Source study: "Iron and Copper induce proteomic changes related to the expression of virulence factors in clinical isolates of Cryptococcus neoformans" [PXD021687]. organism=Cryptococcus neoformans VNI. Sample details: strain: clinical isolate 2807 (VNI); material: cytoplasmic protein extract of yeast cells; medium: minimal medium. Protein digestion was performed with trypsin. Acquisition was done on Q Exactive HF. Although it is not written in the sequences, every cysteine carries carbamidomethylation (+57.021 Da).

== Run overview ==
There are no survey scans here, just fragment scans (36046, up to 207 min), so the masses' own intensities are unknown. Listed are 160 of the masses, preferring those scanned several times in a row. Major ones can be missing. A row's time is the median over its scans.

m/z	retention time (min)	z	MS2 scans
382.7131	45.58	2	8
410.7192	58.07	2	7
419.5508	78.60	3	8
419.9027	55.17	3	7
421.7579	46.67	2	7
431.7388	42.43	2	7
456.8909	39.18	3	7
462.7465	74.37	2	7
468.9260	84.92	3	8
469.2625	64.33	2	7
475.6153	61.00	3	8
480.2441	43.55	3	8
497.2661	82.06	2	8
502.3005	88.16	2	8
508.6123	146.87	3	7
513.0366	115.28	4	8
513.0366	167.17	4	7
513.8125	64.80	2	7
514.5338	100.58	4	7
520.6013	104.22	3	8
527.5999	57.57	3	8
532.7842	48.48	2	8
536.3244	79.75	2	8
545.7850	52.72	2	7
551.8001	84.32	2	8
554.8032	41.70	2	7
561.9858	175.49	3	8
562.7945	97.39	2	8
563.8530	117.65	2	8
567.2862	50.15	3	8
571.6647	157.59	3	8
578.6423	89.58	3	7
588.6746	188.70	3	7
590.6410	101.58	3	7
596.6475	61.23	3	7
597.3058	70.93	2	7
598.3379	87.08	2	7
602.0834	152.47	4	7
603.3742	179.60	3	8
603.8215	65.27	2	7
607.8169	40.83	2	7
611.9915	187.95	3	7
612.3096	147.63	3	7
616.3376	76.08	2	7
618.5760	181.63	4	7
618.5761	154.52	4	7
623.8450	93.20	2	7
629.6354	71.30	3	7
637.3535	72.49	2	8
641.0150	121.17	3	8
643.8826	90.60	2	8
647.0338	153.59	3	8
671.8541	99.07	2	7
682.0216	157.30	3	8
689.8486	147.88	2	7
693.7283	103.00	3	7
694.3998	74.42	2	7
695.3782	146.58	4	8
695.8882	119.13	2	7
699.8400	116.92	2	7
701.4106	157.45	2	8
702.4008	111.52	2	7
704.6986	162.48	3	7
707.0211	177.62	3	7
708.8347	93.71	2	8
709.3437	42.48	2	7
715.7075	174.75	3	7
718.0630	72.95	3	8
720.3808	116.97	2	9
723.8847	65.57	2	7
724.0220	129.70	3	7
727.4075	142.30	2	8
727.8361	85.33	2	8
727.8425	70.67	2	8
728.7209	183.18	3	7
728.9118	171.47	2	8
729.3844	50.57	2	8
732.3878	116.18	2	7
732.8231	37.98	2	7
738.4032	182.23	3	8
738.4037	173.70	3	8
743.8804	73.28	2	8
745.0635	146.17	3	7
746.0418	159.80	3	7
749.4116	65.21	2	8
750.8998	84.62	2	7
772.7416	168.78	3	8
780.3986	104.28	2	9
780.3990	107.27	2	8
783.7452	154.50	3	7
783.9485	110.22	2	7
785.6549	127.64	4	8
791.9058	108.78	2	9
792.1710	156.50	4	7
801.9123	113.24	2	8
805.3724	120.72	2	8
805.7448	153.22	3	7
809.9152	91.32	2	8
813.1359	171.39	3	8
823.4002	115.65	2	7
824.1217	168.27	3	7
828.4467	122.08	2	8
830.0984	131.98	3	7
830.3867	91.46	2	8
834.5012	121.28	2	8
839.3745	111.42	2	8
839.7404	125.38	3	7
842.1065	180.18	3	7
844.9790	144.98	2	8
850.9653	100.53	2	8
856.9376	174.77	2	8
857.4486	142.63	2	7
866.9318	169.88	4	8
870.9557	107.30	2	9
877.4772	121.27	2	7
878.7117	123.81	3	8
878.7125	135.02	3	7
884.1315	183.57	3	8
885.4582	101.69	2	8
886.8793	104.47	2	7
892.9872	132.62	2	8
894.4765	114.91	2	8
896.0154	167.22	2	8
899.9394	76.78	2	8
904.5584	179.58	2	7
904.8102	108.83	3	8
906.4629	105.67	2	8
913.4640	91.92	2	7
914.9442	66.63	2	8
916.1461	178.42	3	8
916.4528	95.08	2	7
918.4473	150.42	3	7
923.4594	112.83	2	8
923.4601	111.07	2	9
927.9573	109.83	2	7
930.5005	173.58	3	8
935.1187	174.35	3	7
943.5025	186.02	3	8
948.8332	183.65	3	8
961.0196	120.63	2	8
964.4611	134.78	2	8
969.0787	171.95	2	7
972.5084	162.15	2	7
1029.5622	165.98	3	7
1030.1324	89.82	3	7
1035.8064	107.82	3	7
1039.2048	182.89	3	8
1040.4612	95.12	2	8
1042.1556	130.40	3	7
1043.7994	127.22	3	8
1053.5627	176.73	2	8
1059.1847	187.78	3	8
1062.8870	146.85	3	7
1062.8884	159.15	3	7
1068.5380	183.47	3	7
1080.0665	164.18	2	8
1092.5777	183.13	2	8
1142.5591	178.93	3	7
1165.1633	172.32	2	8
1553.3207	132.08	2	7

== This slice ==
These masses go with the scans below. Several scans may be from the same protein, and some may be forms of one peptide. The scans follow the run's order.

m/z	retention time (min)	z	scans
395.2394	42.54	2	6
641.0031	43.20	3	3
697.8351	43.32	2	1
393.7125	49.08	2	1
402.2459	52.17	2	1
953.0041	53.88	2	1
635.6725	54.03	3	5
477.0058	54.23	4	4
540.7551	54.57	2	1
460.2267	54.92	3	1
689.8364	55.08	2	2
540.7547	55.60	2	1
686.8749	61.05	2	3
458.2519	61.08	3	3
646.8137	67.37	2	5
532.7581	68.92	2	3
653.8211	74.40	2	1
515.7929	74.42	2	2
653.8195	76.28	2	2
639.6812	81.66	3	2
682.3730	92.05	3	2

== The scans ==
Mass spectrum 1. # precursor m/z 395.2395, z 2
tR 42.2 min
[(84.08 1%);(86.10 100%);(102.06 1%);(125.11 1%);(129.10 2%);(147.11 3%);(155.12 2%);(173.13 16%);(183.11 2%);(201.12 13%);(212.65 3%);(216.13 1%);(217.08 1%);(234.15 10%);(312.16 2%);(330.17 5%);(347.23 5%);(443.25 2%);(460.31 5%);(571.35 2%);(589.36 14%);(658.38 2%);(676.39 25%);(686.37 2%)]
Interpreted peaks: 147.11 y1 +K; 234.15 y2 +S; 347.23 y3 +L; 460.31 y4 +L; 589.36 y5 +E; 676.39 y6 +S; 201.12 b2 +LS; 330.17 b3 +E; 443.25 b4 +L; 129.10 y1-H2O; 216.13 y2-H2O; 571.35 y5-H2O; 658.38 y6-H2O; 183.11 b2-H2O; 312.16 b3-H2O; 173.13 a2; 217.08 int SE; 84.08 imm. K-NH3; 86.10 imm. L/I; 102.06 imm. E
Candidate peptides:
1) LSELLSK, 0.98

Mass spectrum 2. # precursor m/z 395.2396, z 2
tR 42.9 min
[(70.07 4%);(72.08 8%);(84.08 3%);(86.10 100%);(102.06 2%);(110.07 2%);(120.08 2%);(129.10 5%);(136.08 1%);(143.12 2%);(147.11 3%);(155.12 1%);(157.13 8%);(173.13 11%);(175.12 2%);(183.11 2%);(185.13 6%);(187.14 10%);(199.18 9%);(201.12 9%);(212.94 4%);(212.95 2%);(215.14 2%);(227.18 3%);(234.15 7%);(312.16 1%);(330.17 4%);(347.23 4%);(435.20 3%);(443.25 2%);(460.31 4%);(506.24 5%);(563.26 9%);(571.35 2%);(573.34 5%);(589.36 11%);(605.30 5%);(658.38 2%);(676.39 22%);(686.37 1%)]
Same precursor as scan 1. The peaks in common include scan 1's b3, b4, y1, y2, y3, y4, y5 and y6.
Interpreted peaks: 147.11 y1 +K; 234.15 y2 +S; 347.23 y3 +L; 460.31 y4 +L; 589.36 y5 +E; 676.39 y6 +S; 201.12 b2 +LS; 330.17 b3 +E; 443.25 b4 +L; 129.10 y1-H2O; 571.35 y5-H2O; 658.38 y6-H2O; 183.11 b2-H2O; 312.16 b3-H2O; 173.13 a2; 199.18 int LL-CO; 227.18 int LL; 84.08 imm. K-NH3; 86.10 imm. L/I; 102.06 imm. E
Candidate peptides:
1) LSELLSK, 0.98

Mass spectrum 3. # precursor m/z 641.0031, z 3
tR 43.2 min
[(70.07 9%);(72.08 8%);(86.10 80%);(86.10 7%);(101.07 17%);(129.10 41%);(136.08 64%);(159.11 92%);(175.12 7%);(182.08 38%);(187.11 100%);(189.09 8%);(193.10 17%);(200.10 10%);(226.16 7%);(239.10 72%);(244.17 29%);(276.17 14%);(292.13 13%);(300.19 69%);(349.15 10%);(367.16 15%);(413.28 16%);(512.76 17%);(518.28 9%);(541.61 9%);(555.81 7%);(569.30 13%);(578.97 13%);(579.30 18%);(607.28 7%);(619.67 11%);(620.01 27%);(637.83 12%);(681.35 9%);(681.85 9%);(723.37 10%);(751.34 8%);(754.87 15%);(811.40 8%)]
Interpreted peaks: 244.17 y2 +PK; 512.76 y10 2+; 569.30 y11 2+ +L; 637.83 y12 2+ +H; 681.35 y13 2+ +S; 754.87 y14 2+ +M[Oxidation]; 578.97 y16 3+ +IL; 187.11 b2 +SV; 300.19 b3 +I; 413.28 b4 +L; 555.81 b10 2+; 129.10 y1-H2O; 226.16 y2-H2O; 681.85 b13-NH3 2+; 159.11 a2; 619.67 prec-CH4SO 3+; 70.07 imm. P; 72.08 imm. V; 86.10 imm. L/I; 579.30 y16 3+ isotope
Candidate peptides:
1) SVILM[Oxidation]SHLGRPDGSPNPK, 0.99

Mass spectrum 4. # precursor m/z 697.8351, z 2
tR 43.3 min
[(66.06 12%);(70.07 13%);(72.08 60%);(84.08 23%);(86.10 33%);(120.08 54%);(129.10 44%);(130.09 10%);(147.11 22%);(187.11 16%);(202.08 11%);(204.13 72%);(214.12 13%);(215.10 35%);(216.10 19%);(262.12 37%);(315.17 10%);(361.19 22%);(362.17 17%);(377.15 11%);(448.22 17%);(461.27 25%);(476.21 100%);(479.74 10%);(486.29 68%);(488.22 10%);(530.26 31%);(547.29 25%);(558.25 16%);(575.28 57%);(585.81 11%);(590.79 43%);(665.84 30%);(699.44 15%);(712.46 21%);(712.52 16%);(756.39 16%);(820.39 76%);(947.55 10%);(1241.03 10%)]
Interpreted peaks: 147.11 y1 +K; 204.13 y2 +G; 461.27 y4 +KE; 820.39 y7 +PM[Oxidation]D; 590.79 y10 2+ +FNV; 215.10 b2 +VD; 362.17 b3 +F; 476.21 b4 +N; 575.28 b5 +V; 129.10 y1-H2O; 130.09 y1-NH3; 315.17 y3-H2O; 756.39 y7-CH4SO; 558.25 b5-NH3; 187.11 a2; 448.22 a4; 547.29 a5; 665.84 prec-CH4SO 2+; 214.12 int NV; 262.12 int FN; 361.19 int FNV; 377.15 int DFN; 488.22 int PM[Oxidation]DK; 70.07 imm. P; 72.08 imm. V; 84.08 imm. K-NH3; 120.08 imm. F
Candidate peptides:
1) VDFNVPM[Oxidation]DKEGK, 0.99

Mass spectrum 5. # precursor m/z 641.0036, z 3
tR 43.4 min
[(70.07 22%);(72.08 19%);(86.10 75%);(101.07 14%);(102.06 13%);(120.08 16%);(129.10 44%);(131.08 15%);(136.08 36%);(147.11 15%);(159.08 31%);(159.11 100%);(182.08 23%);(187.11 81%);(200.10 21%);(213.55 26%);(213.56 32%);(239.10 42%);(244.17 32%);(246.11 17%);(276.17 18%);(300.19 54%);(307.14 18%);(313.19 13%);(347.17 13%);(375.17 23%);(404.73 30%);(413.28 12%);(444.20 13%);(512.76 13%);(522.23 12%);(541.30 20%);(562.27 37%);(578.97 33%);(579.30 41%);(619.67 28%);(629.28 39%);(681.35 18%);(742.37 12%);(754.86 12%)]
Same precursor as scan 3 and at about the same time. The peaks in common include that scan's b2, b3, b4, y2, y10 2+, y13 2+, y14 2+ and y16 3+.
Interpreted peaks: 147.11 y1 +K; 244.17 y2 +P; 512.76 y10 2+; 681.35 y13 2+ +SHL; 754.86 y14 2+ +M[Oxidation]; 578.97 y16 3+ +IL; 187.11 b2 +SV; 300.19 b3 +I; 413.28 b4 +L; 129.10 y1-H2O; 159.11 a2; 619.67 prec-CH4SO 3+; 70.07 imm. P; 72.08 imm. V; 86.10 imm. L/I; 579.30 y16 3+ isotope
Candidate peptides:
1) SVILM[Oxidation]SHLGRPDGSPNPK, 0.90
Probably co-isolated: SASFFIGQHCK, charge 2, m/z 641.31; its peaks: 159.08 b2; 246.11 b3; 307.14 y2; 444.20 y3; 629.28 y5; 742.37 y6

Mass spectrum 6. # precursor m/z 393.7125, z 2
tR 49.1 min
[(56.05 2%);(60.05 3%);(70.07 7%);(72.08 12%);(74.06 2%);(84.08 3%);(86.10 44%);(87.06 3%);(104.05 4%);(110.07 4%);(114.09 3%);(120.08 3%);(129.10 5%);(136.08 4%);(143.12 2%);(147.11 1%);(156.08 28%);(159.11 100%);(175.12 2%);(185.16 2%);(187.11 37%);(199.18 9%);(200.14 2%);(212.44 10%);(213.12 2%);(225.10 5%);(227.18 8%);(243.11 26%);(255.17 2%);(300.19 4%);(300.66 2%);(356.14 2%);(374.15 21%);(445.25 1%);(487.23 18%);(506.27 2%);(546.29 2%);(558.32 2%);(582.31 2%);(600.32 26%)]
Interpreted peaks: 156.08 y1 +H; 243.11 y2 +S; 374.15 y3 +M; 487.23 y4 +L; 600.32 y5 +I; 300.66 y5 2+; 187.11 b2 +SV; 300.19 b3 +I; 225.10 y2-H2O; 356.14 y3-H2O; 582.31 y5-H2O; 60.05 a1; 159.11 a2; 199.18 int IL-CO; 227.18 int IL; 445.25 int ILMS; 72.08 imm. V; 86.10 imm. L/I; 104.05 imm. M; 110.07 imm. H
Candidate peptides:
1) SVILMSH, 0.98

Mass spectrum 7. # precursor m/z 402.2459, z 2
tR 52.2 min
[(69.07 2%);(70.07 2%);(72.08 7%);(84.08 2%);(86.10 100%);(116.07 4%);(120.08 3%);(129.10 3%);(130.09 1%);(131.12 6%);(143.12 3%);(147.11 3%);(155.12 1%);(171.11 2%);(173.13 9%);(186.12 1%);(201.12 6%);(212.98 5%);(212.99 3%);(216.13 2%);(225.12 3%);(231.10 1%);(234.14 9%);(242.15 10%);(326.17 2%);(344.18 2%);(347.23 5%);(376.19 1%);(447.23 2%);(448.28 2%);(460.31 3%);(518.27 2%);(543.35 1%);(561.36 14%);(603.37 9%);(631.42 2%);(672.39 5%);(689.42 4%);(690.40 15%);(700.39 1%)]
Compared with scan 2, this peptide measures about 14.01 Da heavier. The peaks in common include that scan's b2, y1, y2, y3 and y4. Moved by the same mass: that scan's b3 to 344.18, y5 to 603.37, y6 to 690.40.
Interpreted peaks: 147.11 y1 +K; 234.14 y2 +S; 347.23 y3 +L; 460.31 y4 +L; 603.37 y5 +E[Methyl]; 690.40 y6 +S; 201.12 b2 +LS; 344.18 b3 +E[Methyl]; 129.10 y1-H2O; 130.09 y1-NH3; 216.13 y2-H2O; 672.39 y6-H2O; 326.17 b3-H2O; 173.13 a2; 231.10 int SE[Methyl]; 84.08 imm. K-NH3; 86.10 imm. L/I
Candidate peptides:
1) LSE[Methyl]LLSK, 0.90

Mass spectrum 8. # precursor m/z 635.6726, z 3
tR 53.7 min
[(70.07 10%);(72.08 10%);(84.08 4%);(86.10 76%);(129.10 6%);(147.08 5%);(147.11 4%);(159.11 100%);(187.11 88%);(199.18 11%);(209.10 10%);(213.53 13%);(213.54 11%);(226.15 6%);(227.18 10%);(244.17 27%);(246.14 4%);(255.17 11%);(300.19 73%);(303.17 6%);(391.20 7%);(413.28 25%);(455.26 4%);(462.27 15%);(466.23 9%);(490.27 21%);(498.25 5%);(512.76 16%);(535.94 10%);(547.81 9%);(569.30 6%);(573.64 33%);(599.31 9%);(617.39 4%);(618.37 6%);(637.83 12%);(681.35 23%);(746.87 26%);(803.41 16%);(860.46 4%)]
Compared with scan 3, the neutral mass is about 15.99 Da lighter. Recurring here: that scan's b2, b3, b4, y2, y10 2+, y11 2+, y12 2+ and y13 2+. Moved by the same mass, divided by the ion's charge: scan 3's b10 2+ to 547.81, y14 2+ to 746.87, y16 3+ to 573.64.
Interpreted peaks: 147.11 y1 +K; 244.17 y2 +P; 455.26 y4 +PN; 599.31 y6 +GS; 512.76 y10 2+; 569.30 y11 2+ +L; 637.83 y12 2+ +H; 681.35 y13 2+ +S; 746.87 y14 2+ +M; 803.41 y15 2+ +L; 535.94 y15 3+; 573.64 y16 3+ +I; 187.11 b2 +SV; 300.19 b3 +I; 413.28 b4 +L; 547.81 b10 2+; 129.10 y1-H2O; 226.15 y2-H2O; 159.11 a2; 199.18 int IL-CO; 227.18 int IL; 70.07 imm. P; 72.08 imm. V; 84.08 imm. K-NH3; 86.10 imm. L/I
Candidate peptides:
1) SVILMSHLGRPDGSPNPK, 0.99

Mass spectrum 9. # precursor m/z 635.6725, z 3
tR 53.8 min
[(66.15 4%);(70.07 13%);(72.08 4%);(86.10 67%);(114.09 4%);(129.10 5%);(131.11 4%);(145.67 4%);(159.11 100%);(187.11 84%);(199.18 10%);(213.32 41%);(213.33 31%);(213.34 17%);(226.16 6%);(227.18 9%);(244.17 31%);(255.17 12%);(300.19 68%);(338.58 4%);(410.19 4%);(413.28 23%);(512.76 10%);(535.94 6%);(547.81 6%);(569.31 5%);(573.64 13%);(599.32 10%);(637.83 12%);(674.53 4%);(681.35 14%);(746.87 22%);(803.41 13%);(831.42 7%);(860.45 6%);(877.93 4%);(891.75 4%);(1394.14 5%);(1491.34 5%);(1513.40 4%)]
Same precursor as scan 8 and at about the same time. The peaks in common include scan 8's y10 2+, y11 2+, y12 2+, y13 2+, y14 2+, y15 2+, y15 3+ and y16 3+.
Interpreted peaks: 244.17 y2 +PK; 599.32 y6; 512.76 y10 2+; 569.31 y11 2+ +L; 637.83 y12 2+ +H; 681.35 y13 2+ +S; 746.87 y14 2+ +M; 803.41 y15 2+ +L; 535.94 y15 3+; 573.64 y16 3+ +I; 187.11 b2 +SV; 300.19 b3 +I; 413.28 b4 +L; 547.81 b10 2+; 831.42 b16 2+; 129.10 y1-H2O; 226.16 y2-H2O; 159.11 a2; 199.18 int IL-CO; 227.18 int IL; 70.07 imm. P; 72.08 imm. V; 86.10 imm. L/I
Candidate peptides:
1) SVILMSHLGRPDGSPNPK, 0.99

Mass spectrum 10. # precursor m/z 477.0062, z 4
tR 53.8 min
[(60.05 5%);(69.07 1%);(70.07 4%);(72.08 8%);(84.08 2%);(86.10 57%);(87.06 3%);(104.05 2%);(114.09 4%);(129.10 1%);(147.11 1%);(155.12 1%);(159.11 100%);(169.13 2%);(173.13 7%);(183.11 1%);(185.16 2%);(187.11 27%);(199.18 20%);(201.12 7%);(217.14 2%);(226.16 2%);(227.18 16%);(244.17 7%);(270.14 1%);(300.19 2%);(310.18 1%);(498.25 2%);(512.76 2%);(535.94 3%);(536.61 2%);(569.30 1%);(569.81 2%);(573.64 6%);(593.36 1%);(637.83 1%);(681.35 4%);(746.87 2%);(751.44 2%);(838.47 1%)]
Same neutral mass as scan 9, in a different charge state and at about the same time. The peaks in common include scan 9's y2, y10 2+, y11 2+, y12 2+, y13 2+, y14 2+, y15 3+ and y16 3+.
Interpreted peaks: 147.11 y1 +K; 244.17 y2 +P; 512.76 y10 2+; 569.30 y11 2+ +L; 637.83 y12 2+ +H; 681.35 y13 2+ +S; 746.87 y14 2+ +M; 498.25 y14 3+; 535.94 y15 3+ +L; 573.64 y16 3+ +I; 187.11 b2 +SV; 300.19 b3 +I; 129.10 y1-H2O; 226.16 y2-H2O; 60.05 a1; 159.11 a2; 199.18 int IL-CO; 227.18 int IL; 70.07 imm. P; 72.08 imm. V; 84.08 imm. K-NH3; 86.10 imm. L/I; 87.06 imm. N; 104.05 imm. M
Candidate peptides:
1) SVILMSHLGRPDGSPNPK, 0.99

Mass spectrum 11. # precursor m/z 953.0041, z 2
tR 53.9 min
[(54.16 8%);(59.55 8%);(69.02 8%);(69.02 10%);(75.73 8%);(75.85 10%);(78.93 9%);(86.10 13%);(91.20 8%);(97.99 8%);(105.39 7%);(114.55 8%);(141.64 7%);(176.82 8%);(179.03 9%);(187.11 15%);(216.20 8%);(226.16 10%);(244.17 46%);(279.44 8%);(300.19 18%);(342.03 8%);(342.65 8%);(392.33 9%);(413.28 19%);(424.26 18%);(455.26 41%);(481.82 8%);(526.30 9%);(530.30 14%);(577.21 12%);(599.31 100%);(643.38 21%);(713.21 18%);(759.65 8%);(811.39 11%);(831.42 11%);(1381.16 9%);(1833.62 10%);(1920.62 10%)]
The same neutral mass as scan 9, in a different charge state and at about the same time. Shared peaks include scan 9's b2, b3, b4, b16 2+, y2 and y6.
Interpreted peaks: 244.17 y2 +PK; 455.26 y4 +PN; 599.31 y6 +GS; 811.39 y8 +PD; 187.11 b2 +SV; 300.19 b3 +I; 413.28 b4 +L; 831.42 b16 2+; 226.16 y2-H2O; 526.30 b5-H2O; 424.26 int LGRP; 86.10 imm. L/I
Candidate peptides:
1) SVILMSHLGRPDGSPNPK, 0.90

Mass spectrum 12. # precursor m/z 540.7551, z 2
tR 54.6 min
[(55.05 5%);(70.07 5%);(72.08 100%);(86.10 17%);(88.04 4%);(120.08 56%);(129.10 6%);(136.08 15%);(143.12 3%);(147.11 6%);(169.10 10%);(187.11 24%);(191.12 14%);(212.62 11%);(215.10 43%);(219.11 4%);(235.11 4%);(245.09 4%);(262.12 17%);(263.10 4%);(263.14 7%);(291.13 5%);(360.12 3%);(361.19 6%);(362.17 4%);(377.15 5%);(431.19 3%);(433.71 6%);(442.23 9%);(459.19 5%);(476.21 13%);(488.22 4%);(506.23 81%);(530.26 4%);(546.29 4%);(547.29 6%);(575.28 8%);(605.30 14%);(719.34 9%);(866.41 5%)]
Relative to scan 4, the neutral mass is about 314.16 Da lighter. The peaks in common include scan 4's b2, b3, b4, b5 and y1. Shifted by that mass, divided by the ion's charge: that scan's y7 to 506.23 (y4 here), y10 2+ to 433.71 (y7 2+ here).
Interpreted peaks: 147.11 y1 +K; 506.23 y4 +PM[Oxidation]D; 605.30 y5 +V; 719.34 y6 +N; 866.41 y7 +F; 433.71 y7 2+; 215.10 b2 +VD; 362.17 b3 +F; 476.21 b4 +N; 575.28 b5 +V; 129.10 y1-H2O; 442.23 y4-CH4SO; 488.22 y4-H2O; 459.19 b4-NH3; 187.11 a2; 547.29 a5; 235.11 int DF-CO; 245.09 int PM[Oxidation]; 262.12 int FN; 263.10 int DF; 360.12 int PM[Oxidation]D; 361.19 int FNV; 377.15 int DFN; 70.07 imm. P; 72.08 imm. V; 88.04 imm. D; 120.08 imm. F
Candidate peptides:
1) VDFNVPM[Oxidation]DK, 0.99

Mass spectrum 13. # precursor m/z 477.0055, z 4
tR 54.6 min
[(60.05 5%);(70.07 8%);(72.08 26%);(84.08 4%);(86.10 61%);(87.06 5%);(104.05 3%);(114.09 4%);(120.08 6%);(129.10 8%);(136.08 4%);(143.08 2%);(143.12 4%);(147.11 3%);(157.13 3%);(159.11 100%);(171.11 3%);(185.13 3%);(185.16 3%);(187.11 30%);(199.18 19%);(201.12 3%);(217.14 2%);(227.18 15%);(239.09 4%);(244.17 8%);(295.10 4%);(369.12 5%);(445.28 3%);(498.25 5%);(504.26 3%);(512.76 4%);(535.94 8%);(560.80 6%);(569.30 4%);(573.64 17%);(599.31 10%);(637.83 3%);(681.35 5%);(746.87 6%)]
Same neutral mass as scan 11, at another charge. Recurring here: scan 11's b2, y2 and y6.
Interpreted peaks: 147.11 y1 +K; 244.17 y2 +P; 599.31 y6; 512.76 y10 2+; 569.30 y11 2+ +L; 637.83 y12 2+ +H; 681.35 y13 2+ +S; 746.87 y14 2+ +M; 498.25 y14 3+; 535.94 y15 3+ +L; 573.64 y16 3+ +I; 187.11 b2 +SV; 129.10 y1-H2O; 60.05 a1; 159.11 a2; 143.12 int LG-CO; 171.11 int LG; 199.18 int IL-CO; 227.18 int IL; 70.07 imm. P; 72.08 imm. V; 84.08 imm. K-NH3; 86.10 imm. L/I; 87.06 imm. N; 104.05 imm. M
Candidate peptides:
1) SVILMSHLGRPDGSPNPK, 0.99

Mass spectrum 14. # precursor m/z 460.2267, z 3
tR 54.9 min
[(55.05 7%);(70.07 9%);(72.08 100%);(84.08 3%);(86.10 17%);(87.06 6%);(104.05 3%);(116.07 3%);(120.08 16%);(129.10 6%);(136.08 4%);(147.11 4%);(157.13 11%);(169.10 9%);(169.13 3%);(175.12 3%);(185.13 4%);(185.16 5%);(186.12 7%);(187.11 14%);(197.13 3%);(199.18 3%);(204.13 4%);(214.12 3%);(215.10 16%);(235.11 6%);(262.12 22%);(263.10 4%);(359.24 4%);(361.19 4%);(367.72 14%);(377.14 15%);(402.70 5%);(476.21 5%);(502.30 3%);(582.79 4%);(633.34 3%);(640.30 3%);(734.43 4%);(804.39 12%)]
Compared with scan 4, this peptide measures about 16.00 Da lighter. The peaks in common include that scan's b2, b4, y1 and y2. Shifted by that mass, divided by the ion's charge: scan 4's y7 to 804.39, y10 2+ to 582.79.
Interpreted peaks: 147.11 y1 +K; 204.13 y2 +G; 804.39 y7; 402.70 y7 2+; 582.79 y10 2+ +FNV; 640.30 y11 2+ +D; 215.10 b2 +VD; 476.21 b4 +FN; 129.10 y1-H2O; 186.12 y2-H2O; 187.11 a2; 169.13 int VP-CO; 197.13 int VP; 214.12 int NV; 235.11 int DF-CO; 262.12 int FN; 263.10 int DF; 361.19 int FNV; 377.14 int DFN; 70.07 imm. P; 72.08 imm. V; 84.08 imm. K-NH3; 87.06 imm. N; 104.05 imm. M; 120.08 imm. F
Candidate peptides:
1) VDFNVPMDKEGK, 0.99

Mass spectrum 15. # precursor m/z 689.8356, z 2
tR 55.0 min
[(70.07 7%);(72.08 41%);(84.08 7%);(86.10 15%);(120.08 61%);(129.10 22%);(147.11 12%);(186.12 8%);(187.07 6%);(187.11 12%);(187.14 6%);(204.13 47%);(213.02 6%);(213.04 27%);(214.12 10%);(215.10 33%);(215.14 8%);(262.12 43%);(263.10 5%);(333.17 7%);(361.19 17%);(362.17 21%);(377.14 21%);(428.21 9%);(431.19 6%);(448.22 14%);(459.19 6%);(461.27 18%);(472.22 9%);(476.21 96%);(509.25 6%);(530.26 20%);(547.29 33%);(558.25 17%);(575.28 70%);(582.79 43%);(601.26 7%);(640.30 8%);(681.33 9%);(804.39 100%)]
The same neutral mass as scan 14, at another charge and at about the same time. Shared peaks include scan 14's b2, b4, y1, y2, y7, y10 2+ and y11 2+.
Interpreted peaks: 147.11 y1 +K; 204.13 y2 +G; 333.17 y3 +E; 461.27 y4 +K; 804.39 y7 +PMD; 509.25 y9 2+ +NV; 582.79 y10 2+ +F; 640.30 y11 2+ +D; 215.10 b2 +VD; 362.17 b3 +F; 476.21 b4 +N; 575.28 b5 +V; 129.10 y1-H2O; 186.12 y2-H2O; 459.19 b4-NH3; 558.25 b5-NH3; 187.11 a2; 448.22 a4; 547.29 a5; 681.33 prec-NH3 2+; 187.07 int EG; 214.12 int NV; 262.12 int FN; 263.10 int DF; 361.19 int FNV; 377.14 int DFN; 472.22 int PMDK; 601.26 int PMDKE; 70.07 imm. P; 72.08 imm. V; 84.08 imm. K-NH3; 120.08 imm. F
Candidate peptides:
1) VDFNVPMDKEGK, 0.99

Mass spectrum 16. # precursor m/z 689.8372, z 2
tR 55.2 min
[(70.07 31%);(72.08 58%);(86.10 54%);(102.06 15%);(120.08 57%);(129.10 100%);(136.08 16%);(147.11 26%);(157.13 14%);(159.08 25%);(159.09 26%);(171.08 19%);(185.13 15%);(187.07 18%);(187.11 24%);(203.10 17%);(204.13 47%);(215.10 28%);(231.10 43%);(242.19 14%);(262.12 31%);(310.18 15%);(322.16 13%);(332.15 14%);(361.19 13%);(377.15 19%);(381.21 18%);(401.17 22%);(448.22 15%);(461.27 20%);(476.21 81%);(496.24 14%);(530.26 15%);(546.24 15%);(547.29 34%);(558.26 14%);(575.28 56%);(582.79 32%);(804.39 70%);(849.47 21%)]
The same neutral mass as scan 14, in a different charge state and at about the same time. Shared peaks include scan 14's b2, b4, y1, y2, y7 and y10 2+.
Interpreted peaks: 147.11 y1 +K; 204.13 y2 +G; 461.27 y4 +KE; 804.39 y7 +PMD; 582.79 y10 2+ +FNV; 215.10 b2 +VD; 476.21 b4 +FN; 575.28 b5 +V; 129.10 y1-H2O; 558.26 b5-NH3; 187.11 a2; 448.22 a4; 547.29 a5; 159.08 int EG-CO; 187.07 int EG; 262.12 int FN; 361.19 int FNV; 377.15 int DFN; 70.07 imm. P; 72.08 imm. V; 102.06 imm. E; 120.08 imm. F
Candidate peptides:
1) VDFNVPMDKEGK, 0.99

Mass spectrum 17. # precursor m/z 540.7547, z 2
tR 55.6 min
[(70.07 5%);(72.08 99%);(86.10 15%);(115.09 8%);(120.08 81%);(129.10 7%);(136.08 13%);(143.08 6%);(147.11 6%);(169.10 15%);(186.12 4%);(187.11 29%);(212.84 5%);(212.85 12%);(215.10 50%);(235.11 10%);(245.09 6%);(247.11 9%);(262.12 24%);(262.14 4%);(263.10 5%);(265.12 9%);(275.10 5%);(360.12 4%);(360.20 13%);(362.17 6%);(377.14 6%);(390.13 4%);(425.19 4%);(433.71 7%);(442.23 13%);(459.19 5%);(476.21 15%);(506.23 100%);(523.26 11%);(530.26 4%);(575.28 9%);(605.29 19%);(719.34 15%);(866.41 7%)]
Same precursor as scan 12. The peaks in common include that scan's b4, b5, y1, y4, y5, y6, y7 and y7 2+.
Interpreted peaks: 147.11 y1 +K; 262.14 y2 +D; 506.23 y4 +PM[Oxidation]; 605.29 y5 +V; 719.34 y6 +N; 866.41 y7 +F; 433.71 y7 2+; 215.10 b2 +VD; 362.17 b3 +F; 476.21 b4 +N; 575.28 b5 +V; 129.10 y1-H2O; 442.23 y4-CH4SO; 425.19 y7-NH3 2+; 459.19 b4-NH3; 187.11 a2; 235.11 int DF-CO; 245.09 int PM[Oxidation]; 262.12 int FN; 263.10 int DF; 360.12 int PM[Oxidation]D; 377.14 int DFN; 70.07 imm. P; 72.08 imm. V; 120.08 imm. F
Candidate peptides:
1) VDFNVPM[Oxidation]DK, 0.99

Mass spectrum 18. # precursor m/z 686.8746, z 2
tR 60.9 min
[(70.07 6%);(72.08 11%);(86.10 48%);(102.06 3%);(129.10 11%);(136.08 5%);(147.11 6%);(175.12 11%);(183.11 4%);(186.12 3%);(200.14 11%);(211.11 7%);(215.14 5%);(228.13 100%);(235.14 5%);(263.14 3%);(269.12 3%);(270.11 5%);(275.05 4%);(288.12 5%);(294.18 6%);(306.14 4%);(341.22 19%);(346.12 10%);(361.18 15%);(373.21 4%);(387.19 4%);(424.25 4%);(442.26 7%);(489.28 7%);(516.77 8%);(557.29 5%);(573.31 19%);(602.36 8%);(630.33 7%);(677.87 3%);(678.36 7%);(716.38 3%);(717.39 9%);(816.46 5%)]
Interpreted peaks: 175.12 y1 +R; 361.18 y3 +GE; 489.28 y4 +K; 602.36 y5 +L; 717.39 y6 +D; 816.46 y7 +V; 516.77 y9 2+ +TD; 573.31 y10 2+ +I; 630.33 y11 2+ +N; 228.13 b2 +LN; 341.22 b3 +I; 442.26 b4 +T; 557.29 b5 +D; 211.11 b2-NH3; 424.25 b4-H2O; 200.14 a2; 677.87 prec-H2O 2+; 678.36 prec-NH3 2+; 186.12 int KG; 215.14 int IT; 72.08 imm. V; 86.10 imm. L/I; 102.06 imm. E
Candidate peptides:
1) LNITDVDLKGER, 0.99

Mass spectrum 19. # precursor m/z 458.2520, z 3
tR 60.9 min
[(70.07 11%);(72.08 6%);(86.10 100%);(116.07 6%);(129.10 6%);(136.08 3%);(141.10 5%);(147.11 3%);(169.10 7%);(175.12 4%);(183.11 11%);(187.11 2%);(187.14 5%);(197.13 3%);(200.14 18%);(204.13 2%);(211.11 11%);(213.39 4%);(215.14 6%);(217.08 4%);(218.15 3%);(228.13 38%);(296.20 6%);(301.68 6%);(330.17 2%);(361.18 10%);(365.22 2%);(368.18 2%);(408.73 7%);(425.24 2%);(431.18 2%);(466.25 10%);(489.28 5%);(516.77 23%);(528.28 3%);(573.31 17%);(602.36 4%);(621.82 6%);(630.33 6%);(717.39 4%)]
The same neutral mass as scan 18, in a different charge state and at about the same time. Shared peaks include that scan's y1, y3, y4, y5, y6, y9 2+, y10 2+ and y11 2+.
Interpreted peaks: 175.12 y1 +R; 361.18 y3 +GE; 489.28 y4 +K; 602.36 y5 +L; 301.68 y5 2+; 717.39 y6 +D; 408.73 y7 2+ +V; 466.25 y8 2+ +D; 516.77 y9 2+ +T; 573.31 y10 2+ +I; 630.33 y11 2+ +N; 228.13 b2 +LN; 621.82 y11-NH3 2+; 211.11 b2-NH3; 425.24 b4-NH3; 200.14 a2; 187.14 int IT-CO; 197.13 int IT-H2O; 215.14 int IT; 217.08 int TD; 330.17 int ITD; 431.18 int TDVD; 72.08 imm. V; 86.10 imm. L/I
Candidate peptides:
1) LNITDVDLKGER, 0.99

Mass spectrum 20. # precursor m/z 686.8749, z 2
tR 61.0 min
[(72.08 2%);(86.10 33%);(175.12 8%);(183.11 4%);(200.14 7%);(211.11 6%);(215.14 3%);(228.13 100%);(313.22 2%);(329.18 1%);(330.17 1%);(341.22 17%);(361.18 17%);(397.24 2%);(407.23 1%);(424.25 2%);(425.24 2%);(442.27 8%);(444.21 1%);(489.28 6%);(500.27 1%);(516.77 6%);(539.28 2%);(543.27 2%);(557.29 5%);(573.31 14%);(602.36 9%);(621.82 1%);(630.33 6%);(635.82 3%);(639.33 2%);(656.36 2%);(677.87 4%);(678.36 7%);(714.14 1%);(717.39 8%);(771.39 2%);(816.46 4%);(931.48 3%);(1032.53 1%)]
The same precursor as scan 18 and at about the same time. Recurring here: scan 18's y3, y4, y5, y6, y7, y9 2+, y10 2+ and y11 2+.
Interpreted peaks: 175.12 y1 +R; 361.18 y3 +GE; 489.28 y4 +K; 602.36 y5 +L; 717.39 y6 +D; 816.46 y7 +V; 931.48 y8 +D; 1032.53 y9 +T; 516.77 y9 2+; 573.31 y10 2+ +I; 630.33 y11 2+ +N; 228.13 b2 +LN; 341.22 b3 +I; 442.27 b4 +T; 557.29 b5 +D; 656.36 b6 +V; 771.39 b7 +D; 621.82 y11-NH3 2+; 211.11 b2-NH3; 424.25 b4-H2O; 425.24 b4-NH3; 539.28 b5-H2O; 639.33 b6-NH3; 200.14 a2; 313.22 a3; 677.87 prec-H2O 2+; 678.36 prec-NH3 2+; 215.14 int IT; 329.18 int NIT; 330.17 int ITD; 444.21 int NITD; 72.08 imm. V; 86.10 imm. L/I
Candidate peptides:
1) LNITDVDLKGER, 0.99

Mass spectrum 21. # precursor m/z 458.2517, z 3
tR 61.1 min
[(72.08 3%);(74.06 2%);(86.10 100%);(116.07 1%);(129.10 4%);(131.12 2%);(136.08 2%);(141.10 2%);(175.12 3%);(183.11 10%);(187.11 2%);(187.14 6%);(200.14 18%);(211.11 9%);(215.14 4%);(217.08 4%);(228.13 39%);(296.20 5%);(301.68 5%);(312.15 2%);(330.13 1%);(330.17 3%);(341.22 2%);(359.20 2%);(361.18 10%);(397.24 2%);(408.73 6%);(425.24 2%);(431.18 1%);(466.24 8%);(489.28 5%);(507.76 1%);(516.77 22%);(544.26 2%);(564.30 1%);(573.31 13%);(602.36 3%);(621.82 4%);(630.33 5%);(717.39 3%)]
The same precursor as scan 19 and at about the same time. Shared peaks include scan 19's y5, y5 2+, y6, y7 2+, y8 2+, y9 2+, y10 2+ and y11 2+.
Interpreted peaks: 175.12 y1 +R; 361.18 y3 +GE; 489.28 y4 +K; 602.36 y5 +L; 301.68 y5 2+; 717.39 y6 +D; 359.20 y6 2+; 408.73 y7 2+ +V; 466.24 y8 2+ +D; 516.77 y9 2+ +T; 573.31 y10 2+ +I; 630.33 y11 2+ +N; 228.13 b2 +LN; 341.22 b3 +I; 507.76 y9-H2O 2+; 564.30 y10-H2O 2+; 621.82 y11-NH3 2+; 211.11 b2-NH3; 425.24 b4-NH3; 200.14 a2; 187.14 int IT-CO; 215.14 int IT; 217.08 int TD; 312.15 int ITD-H2O; 330.13 int DVD; 330.17 int ITD; 431.18 int TDVD; 72.08 imm. V; 74.06 imm. T; 86.10 imm. L/I
Candidate peptides:
1) LNITDVDLKGER, 0.99

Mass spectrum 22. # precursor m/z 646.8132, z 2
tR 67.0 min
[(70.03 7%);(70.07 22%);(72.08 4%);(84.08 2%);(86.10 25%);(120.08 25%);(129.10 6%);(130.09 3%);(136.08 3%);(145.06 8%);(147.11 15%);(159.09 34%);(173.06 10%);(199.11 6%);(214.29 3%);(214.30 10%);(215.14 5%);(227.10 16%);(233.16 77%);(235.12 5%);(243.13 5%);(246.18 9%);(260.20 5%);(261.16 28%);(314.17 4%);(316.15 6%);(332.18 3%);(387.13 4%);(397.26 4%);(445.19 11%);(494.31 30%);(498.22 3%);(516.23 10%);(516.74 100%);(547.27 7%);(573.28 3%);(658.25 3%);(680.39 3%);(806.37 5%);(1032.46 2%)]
Interpreted peaks: 147.11 y1 +K; 246.18 y2 +V; 547.27 y5 +GDE; 806.37 y7 +CV; 1032.46 y9 +PE; 516.74 y9 2+; 573.28 y10 2+ +L; 261.16 b2 +FL; 129.10 y1-H2O; 130.09 y1-NH3; 233.16 a2; 145.06 int GD-CO; 173.06 int GD; 199.11 int PE-CO; 227.10 int PE; 387.13 int PEC; 658.25 int PECVGD; 70.07 imm. P; 72.08 imm. V; 84.08 imm. K-NH3; 86.10 imm. L/I; 120.08 imm. F
Candidate peptides:
1) FLPECVGDEVK, 0.99

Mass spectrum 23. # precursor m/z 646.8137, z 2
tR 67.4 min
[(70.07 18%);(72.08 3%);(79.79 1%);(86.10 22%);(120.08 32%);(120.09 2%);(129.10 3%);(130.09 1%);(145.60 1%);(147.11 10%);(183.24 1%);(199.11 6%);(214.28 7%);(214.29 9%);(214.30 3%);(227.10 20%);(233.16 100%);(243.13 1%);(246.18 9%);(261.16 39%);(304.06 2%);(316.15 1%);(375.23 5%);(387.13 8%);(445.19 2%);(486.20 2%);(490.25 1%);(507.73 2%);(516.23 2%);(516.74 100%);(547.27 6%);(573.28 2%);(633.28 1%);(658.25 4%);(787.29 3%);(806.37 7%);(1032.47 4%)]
The same precursor as scan 22 and at about the same time. Recurring here: that scan's b2, y1, y2, y5, y7, y9, y9 2+ and y10 2+.
Interpreted peaks: 147.11 y1 +K; 246.18 y2 +V; 375.23 y3 +E; 490.25 y4 +D; 547.27 y5 +G; 806.37 y7 +CV; 1032.47 y9 +PE; 516.74 y9 2+; 573.28 y10 2+ +L; 261.16 b2 +FL; 129.10 y1-H2O; 130.09 y1-NH3; 507.73 y9-H2O 2+; 233.16 a2; 199.11 int PE-CO; 227.10 int PE; 387.13 int PEC; 486.20 int PECV; 658.25 int PECVGD; 70.07 imm. P; 72.08 imm. V; 86.10 imm. L/I; 120.08 imm. F
Candidate peptides:
1) FLPECVGDEVK, 0.99

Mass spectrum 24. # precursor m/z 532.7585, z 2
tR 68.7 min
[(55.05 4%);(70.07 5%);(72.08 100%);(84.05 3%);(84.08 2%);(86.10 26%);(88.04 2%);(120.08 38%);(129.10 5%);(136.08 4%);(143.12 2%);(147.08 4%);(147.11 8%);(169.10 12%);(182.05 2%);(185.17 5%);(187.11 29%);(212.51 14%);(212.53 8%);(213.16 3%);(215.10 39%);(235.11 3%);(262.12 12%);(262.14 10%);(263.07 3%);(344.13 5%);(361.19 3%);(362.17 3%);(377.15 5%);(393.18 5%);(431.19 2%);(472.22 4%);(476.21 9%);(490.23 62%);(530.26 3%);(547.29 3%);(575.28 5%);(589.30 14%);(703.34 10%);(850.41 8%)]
Against scan 17, the neutral mass is about 15.99 Da lighter. Recurring here: scan 17's b2, b3, b4, b5, y1 and y2. Shifted by that mass: that scan's y4 to 490.23, y5 to 589.30, y6 to 703.34, y7 to 850.41.
Interpreted peaks: 147.11 y1 +K; 262.14 y2 +D; 393.18 y3 +M; 490.23 y4 +P; 589.30 y5 +V; 703.34 y6 +N; 850.41 y7 +F; 215.10 b2 +VD; 362.17 b3 +F; 476.21 b4 +N; 575.28 b5 +V; 129.10 y1-H2O; 472.22 y4-H2O; 187.11 a2; 547.29 a5; 262.12 int FN; 344.13 int PMD; 361.19 int FNV; 377.15 int DFN; 70.07 imm. P; 72.08 imm. V; 84.08 imm. K-NH3; 88.04 imm. D; 120.08 imm. F
Candidate peptides:
1) VDFNVPMDK, 0.99

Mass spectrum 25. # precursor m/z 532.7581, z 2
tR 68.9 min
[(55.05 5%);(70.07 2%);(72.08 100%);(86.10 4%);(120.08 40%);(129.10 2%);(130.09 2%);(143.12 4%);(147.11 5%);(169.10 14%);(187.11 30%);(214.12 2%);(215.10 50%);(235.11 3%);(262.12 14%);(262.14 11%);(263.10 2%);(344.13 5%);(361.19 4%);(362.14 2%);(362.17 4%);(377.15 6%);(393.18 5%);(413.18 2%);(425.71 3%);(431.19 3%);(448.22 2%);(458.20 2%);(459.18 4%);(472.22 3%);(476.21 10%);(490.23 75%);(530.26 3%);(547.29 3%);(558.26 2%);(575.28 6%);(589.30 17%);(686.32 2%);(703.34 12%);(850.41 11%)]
Same precursor as scan 24 and at about the same time. Recurring here: scan 24's b5, y1, y2, y3, y4, y5, y6 and y7.
Interpreted peaks: 147.11 y1 +K; 262.14 y2 +D; 393.18 y3 +M; 490.23 y4 +P; 589.30 y5 +V; 703.34 y6 +N; 850.41 y7 +F; 425.71 y7 2+; 215.10 b2 +VD; 362.17 b3 +F; 476.21 b4 +N; 575.28 b5 +V; 129.10 y1-H2O; 130.09 y1-NH3; 472.22 y4-H2O; 686.32 y6-NH3; 458.20 b4-H2O; 459.18 b4-NH3; 558.26 b5-NH3; 187.11 a2; 448.22 a4; 547.29 a5; 214.12 int NV; 235.11 int DF-CO; 262.12 int FN; 263.10 int DF; 344.13 int PMD; 361.19 int FNV; 377.15 int DFN; 70.07 imm. P; 72.08 imm. V; 120.08 imm. F
Candidate peptides:
1) VDFNVPMDK, 0.99

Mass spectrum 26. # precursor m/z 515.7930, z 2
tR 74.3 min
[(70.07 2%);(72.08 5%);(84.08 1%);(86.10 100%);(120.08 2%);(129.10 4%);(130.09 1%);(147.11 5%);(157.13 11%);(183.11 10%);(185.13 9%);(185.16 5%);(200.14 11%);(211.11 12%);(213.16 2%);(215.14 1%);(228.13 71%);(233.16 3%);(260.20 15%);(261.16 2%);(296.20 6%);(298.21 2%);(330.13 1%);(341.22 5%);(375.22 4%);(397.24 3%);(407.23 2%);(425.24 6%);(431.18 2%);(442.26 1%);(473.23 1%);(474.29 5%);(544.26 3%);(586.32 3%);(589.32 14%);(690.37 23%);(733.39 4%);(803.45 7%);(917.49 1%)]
Relative to scan 21, this peptide measures about 342.16 Da lighter. Recurring here: scan 21's b2 and b3. Moved by the same mass: that scan's y4 to 147.11 (y1 here), y5 to 260.20 (y2 here), y6 to 375.22 (y3 here).
Interpreted peaks: 147.11 y1 +K; 260.20 y2 +L; 375.22 y3 +D; 474.29 y4 +V; 589.32 y5 +D; 690.37 y6 +T; 803.45 y7 +I; 917.49 y8 +N; 228.13 b2 +LN; 341.22 b3 +I; 442.26 b4 +T; 129.10 y1-H2O; 130.09 y1-NH3; 211.11 b2-NH3; 425.24 b4-NH3; 200.14 a2; 215.14 int IT; 330.13 int DVD; 431.18 int TDVD; 72.08 imm. V; 84.08 imm. K-NH3; 86.10 imm. L/I
Candidate peptides:
1) LNITDVDLK, 0.99
Probably co-isolated: AIIFIDNPK, charge 2, m/z 515.80; its peaks: 185.13 b2; 298.21 b3; 473.23 y4; 586.32 y5; 733.39 y6

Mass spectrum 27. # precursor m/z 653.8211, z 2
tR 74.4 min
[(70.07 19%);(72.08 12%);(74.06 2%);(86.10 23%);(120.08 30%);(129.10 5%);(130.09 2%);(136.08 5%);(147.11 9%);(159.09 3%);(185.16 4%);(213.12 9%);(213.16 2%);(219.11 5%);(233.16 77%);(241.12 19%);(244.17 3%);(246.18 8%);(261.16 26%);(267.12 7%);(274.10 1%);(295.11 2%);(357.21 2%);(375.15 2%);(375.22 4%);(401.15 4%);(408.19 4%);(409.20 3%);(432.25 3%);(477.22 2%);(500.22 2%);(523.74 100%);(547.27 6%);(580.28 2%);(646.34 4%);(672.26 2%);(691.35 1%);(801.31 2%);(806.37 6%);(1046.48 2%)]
Relative to scan 23, this peptide measures about 14.01 Da heavier. Recurring here: scan 23's b2, y1, y2, y3, y5 and y7. Moved by the same mass, divided by the ion's charge: that scan's y9 to 1046.48, y9 2+ to 523.74, y10 2+ to 580.28.
Interpreted peaks: 147.11 y1 +K; 246.18 y2 +V; 375.22 y3 +E; 547.27 y5 +GD; 646.34 y6 +V; 806.37 y7 +C; 1046.48 y9 +PE[Methyl]; 523.74 y9 2+; 580.28 y10 2+ +L; 261.16 b2 +FL; 129.10 y1-H2O; 130.09 y1-NH3; 357.21 y3-H2O; 233.16 a2; 213.12 int PE[Methyl]-CO; 241.12 int PE[Methyl]; 401.15 int PE[Methyl]C; 500.22 int PE[Methyl]CV; 672.26 int PE[Methyl]CVGD; 70.07 imm. P; 72.08 imm. V; 86.10 imm. L/I; 120.08 imm. F
Candidate peptides:
1) FLPE[Methyl]CVGDEVK, 0.90

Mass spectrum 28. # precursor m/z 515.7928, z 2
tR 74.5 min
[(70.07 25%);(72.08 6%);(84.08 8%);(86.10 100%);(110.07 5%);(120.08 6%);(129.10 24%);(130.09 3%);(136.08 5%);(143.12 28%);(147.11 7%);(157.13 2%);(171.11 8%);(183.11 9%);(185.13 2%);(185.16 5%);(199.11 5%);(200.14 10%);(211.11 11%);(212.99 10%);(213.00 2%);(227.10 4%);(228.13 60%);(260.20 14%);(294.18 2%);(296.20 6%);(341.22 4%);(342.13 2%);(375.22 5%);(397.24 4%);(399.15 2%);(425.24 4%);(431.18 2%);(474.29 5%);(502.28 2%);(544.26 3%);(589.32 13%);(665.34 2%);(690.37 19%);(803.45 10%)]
Same precursor as scan 26 and at about the same time. The peaks in common include scan 26's b3, y1, y2, y3, y4, y5, y6 and y7.
Interpreted peaks: 147.11 y1 +K; 260.20 y2 +L; 375.22 y3 +D; 474.29 y4 +V; 589.32 y5 +D; 690.37 y6 +T; 803.45 y7 +I; 228.13 b2 +LN; 341.22 b3 +I; 129.10 y1-H2O; 130.09 y1-NH3; 211.11 b2-NH3; 425.24 b4-NH3; 200.14 a2; 431.18 int TDVD; 72.08 imm. V; 84.08 imm. K-NH3; 86.10 imm. L/I
Candidate peptides:
1) LNITDVDLK, 0.99

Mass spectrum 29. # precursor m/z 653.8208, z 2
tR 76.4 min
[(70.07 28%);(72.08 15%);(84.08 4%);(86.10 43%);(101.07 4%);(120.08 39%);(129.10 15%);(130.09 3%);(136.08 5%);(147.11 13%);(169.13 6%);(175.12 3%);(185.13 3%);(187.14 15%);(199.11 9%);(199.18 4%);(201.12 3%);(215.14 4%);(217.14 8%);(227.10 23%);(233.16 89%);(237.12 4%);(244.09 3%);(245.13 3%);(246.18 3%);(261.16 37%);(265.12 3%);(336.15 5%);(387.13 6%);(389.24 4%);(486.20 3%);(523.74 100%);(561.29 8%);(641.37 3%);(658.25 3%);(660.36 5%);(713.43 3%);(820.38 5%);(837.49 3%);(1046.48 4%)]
Same precursor as scan 27, but 2 min later. A modification may sit on another residue here, which would move the fragments between the two sites. Recurring here: scan 27's b2, y1, y2, y9 and y9 2+.
Interpreted peaks: 147.11 y1 +K; 246.18 y2 +V; 389.24 y3 +E[Methyl]; 561.29 y5 +GD; 660.36 y6 +V; 820.38 y7 +C; 1046.48 y9 +PE; 523.74 y9 2+; 261.16 b2 +FL; 129.10 y1-H2O; 130.09 y1-NH3; 233.16 a2; 199.11 int PE-CO; 227.10 int PE; 387.13 int PEC; 486.20 int PECV; 658.25 int PECVGD; 70.07 imm. P; 72.08 imm. V; 84.08 imm. K-NH3; 86.10 imm. L/I; 120.08 imm. F
Candidate peptides:
1) FLPECVGDE[Methyl]VK, 0.90

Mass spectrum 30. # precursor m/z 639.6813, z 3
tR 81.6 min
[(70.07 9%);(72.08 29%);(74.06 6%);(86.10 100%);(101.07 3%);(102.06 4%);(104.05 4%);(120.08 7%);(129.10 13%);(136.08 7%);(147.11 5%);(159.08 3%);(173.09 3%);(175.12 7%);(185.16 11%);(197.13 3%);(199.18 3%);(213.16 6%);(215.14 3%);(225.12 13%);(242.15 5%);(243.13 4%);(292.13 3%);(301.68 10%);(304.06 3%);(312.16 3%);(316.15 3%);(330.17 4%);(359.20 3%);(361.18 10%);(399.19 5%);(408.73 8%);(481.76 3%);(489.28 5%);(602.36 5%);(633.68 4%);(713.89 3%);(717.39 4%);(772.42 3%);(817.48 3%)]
Relative to scan 20, this peptide measures about 544.29 Da heavier. The peaks in common include that scan's y1, y3, y4, y5 and y6. Shifted by that mass: scan 20's b2 to 772.42 (b7 here).
Interpreted peaks: 175.12 y1 +R; 361.18 y3 +GE; 489.28 y4 +K; 602.36 y5 +L; 301.68 y5 2+; 717.39 y6 +D; 359.20 y6 2+; 408.73 y7 2+ +V; 243.13 b2 +[Acetyl]-SL; 330.17 b3 +S; 772.42 b7; 225.12 b2-H2O; 312.16 b3-H2O; 399.19 b4-H2O; 102.06 a1; 215.14 a2; 633.68 prec-H2O 3+; 316.15 int TDV; 72.08 imm. V; 74.06 imm. T; 86.10 imm. L/I
Candidate peptides:
1) [Acetyl]-SLSSKLNITDVDLKGER, 0.99

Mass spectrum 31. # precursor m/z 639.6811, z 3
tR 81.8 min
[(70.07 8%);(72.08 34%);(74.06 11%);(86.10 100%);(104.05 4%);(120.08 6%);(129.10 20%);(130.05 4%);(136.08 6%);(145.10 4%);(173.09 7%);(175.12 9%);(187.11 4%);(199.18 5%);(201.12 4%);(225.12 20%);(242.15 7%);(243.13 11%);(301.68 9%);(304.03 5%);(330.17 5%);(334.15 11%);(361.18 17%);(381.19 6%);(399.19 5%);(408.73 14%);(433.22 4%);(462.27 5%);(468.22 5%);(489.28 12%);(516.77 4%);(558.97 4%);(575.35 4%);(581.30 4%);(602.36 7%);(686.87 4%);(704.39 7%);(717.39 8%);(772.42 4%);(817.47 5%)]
The same precursor as scan 30 and at about the same time. Recurring here: scan 30's b7, y1, y3, y4, y5, y5 2+, y6 and y7 2+.
Interpreted peaks: 175.12 y1 +R; 361.18 y3 +GE; 489.28 y4 +K; 602.36 y5 +L; 301.68 y5 2+; 717.39 y6 +D; 408.73 y7 2+ +V; 516.77 y9 2+ +TD; 686.87 y12 2+ +LNI; 558.97 y15 3+ +SSK; 130.05 b1 +[Acetyl]-S; 243.13 b2 +L; 330.17 b3 +S; 772.42 b7; 225.12 b2-H2O; 399.19 b4-H2O; 201.12 int LS; 72.08 imm. V; 74.06 imm. T; 86.10 imm. L/I
Candidate peptides:
1) [Acetyl]-SLSSKLNITDVDLKGER, 0.99

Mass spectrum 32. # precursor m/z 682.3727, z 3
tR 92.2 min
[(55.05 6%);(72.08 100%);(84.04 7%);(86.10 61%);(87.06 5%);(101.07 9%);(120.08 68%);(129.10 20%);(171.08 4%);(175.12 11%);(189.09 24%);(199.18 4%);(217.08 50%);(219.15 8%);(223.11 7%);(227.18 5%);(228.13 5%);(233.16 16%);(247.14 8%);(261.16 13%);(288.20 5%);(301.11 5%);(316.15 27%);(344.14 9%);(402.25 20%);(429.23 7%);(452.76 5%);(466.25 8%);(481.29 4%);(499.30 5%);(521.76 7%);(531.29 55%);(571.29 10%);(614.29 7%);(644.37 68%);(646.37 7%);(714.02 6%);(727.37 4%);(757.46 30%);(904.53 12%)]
Interpreted peaks: 175.12 y1 +R; 288.20 y2 +L; 402.25 y3 +N; 531.29 y4 +E; 644.37 y5 +L; 757.46 y6 +L; 904.53 y7 +F; 452.76 y7 2+; 217.08 b2 +SE; 316.15 b3 +V; 429.23 b4 +L; 521.76 b10 2+; 571.29 b11 2+ +V; 189.09 a2; 199.18 int LL-CO; 219.15 int VF-CO; 227.18 int LL; 228.13 int QV; 233.16 int FL-CO; 247.14 int VF; 261.16 int FL; 301.11 int GEN; 72.08 imm. V; 84.04 imm. E-H2O; 86.10 imm. L/I; 87.06 imm. N; 101.07 imm. Q; 120.08 imm. F
Candidate peptides:
1) SEVLKGENGQVFLLENLR, 0.99

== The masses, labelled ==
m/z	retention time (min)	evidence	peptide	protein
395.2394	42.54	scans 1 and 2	LSELLSK	Phosphoglycerate kinase (J9VQN8)
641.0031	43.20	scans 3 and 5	SVILM[Oxidation]SHLGRPDGSPNPK	Phosphoglycerate kinase (J9VQN8)
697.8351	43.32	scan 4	VDFNVPM[Oxidation]DKEGK	Phosphoglycerate kinase (J9VQN8)
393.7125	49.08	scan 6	SVILMSH	Phosphoglycerate kinase (J9VQN8)
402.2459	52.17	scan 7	LSE[Methyl]LLSK	Phosphoglycerate kinase (J9VQN8)
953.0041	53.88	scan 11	SVILMSHLGRPDGSPNPK	Phosphoglycerate kinase (J9VQN8)
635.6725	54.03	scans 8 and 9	SVILMSHLGRPDGSPNPK	Phosphoglycerate kinase (J9VQN8)
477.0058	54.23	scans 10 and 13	SVILMSHLGRPDGSPNPK	Phosphoglycerate kinase (J9VQN8)
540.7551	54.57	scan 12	VDFNVPM[Oxidation]DK	Phosphoglycerate kinase (J9VQN8)
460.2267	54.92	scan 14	VDFNVPMDKEGK	Phosphoglycerate kinase (J9VQN8)
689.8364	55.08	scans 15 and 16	VDFNVPMDKEGK	Phosphoglycerate kinase (J9VQN8)
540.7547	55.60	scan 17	VDFNVPM[Oxidation]DK	Phosphoglycerate kinase (J9VQN8)
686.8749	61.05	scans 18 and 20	LNITDVDLKGER	Phosphoglycerate kinase (J9VQN8)
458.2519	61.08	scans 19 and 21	LNITDVDLKGER	Phosphoglycerate kinase (J9VQN8)
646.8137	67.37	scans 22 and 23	FLPECVGDEVK	Phosphoglycerate kinase (J9VQN8)
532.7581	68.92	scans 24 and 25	VDFNVPMDK	Phosphoglycerate kinase (J9VQN8)
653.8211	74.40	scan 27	FLPE[Methyl]CVGDEVK	Phosphoglycerate kinase (J9VQN8)
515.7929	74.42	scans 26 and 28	LNITDVDLK	Phosphoglycerate kinase (J9VQN8)
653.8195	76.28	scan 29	FLPECVGDE[Methyl]VK	Phosphoglycerate kinase (J9VQN8)
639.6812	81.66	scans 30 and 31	[Acetyl]-SLSSKLNITDVDLKGER	Phosphoglycerate kinase (J9VQN8)
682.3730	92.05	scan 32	SEVLKGENGQVFLLENLR	Phosphoglycerate kinase (J9VQN8)

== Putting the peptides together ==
- Scans 1, 2, 3, 4, 5, 6, 7, 8, 9, 10, 11, 12, 13, 14, 15, 16, 17, 18, 19, 20, 21, 22, 23, 24, 25, 26, 27, 28, 29, 30, 31 and 32: 10 peptides of Phosphoglycerate kinase (CNAG_03358, J9VQN8). These scans cover residues 2-18, 23-34, 58-75, 85-91 and 95-123 of its 417 residues.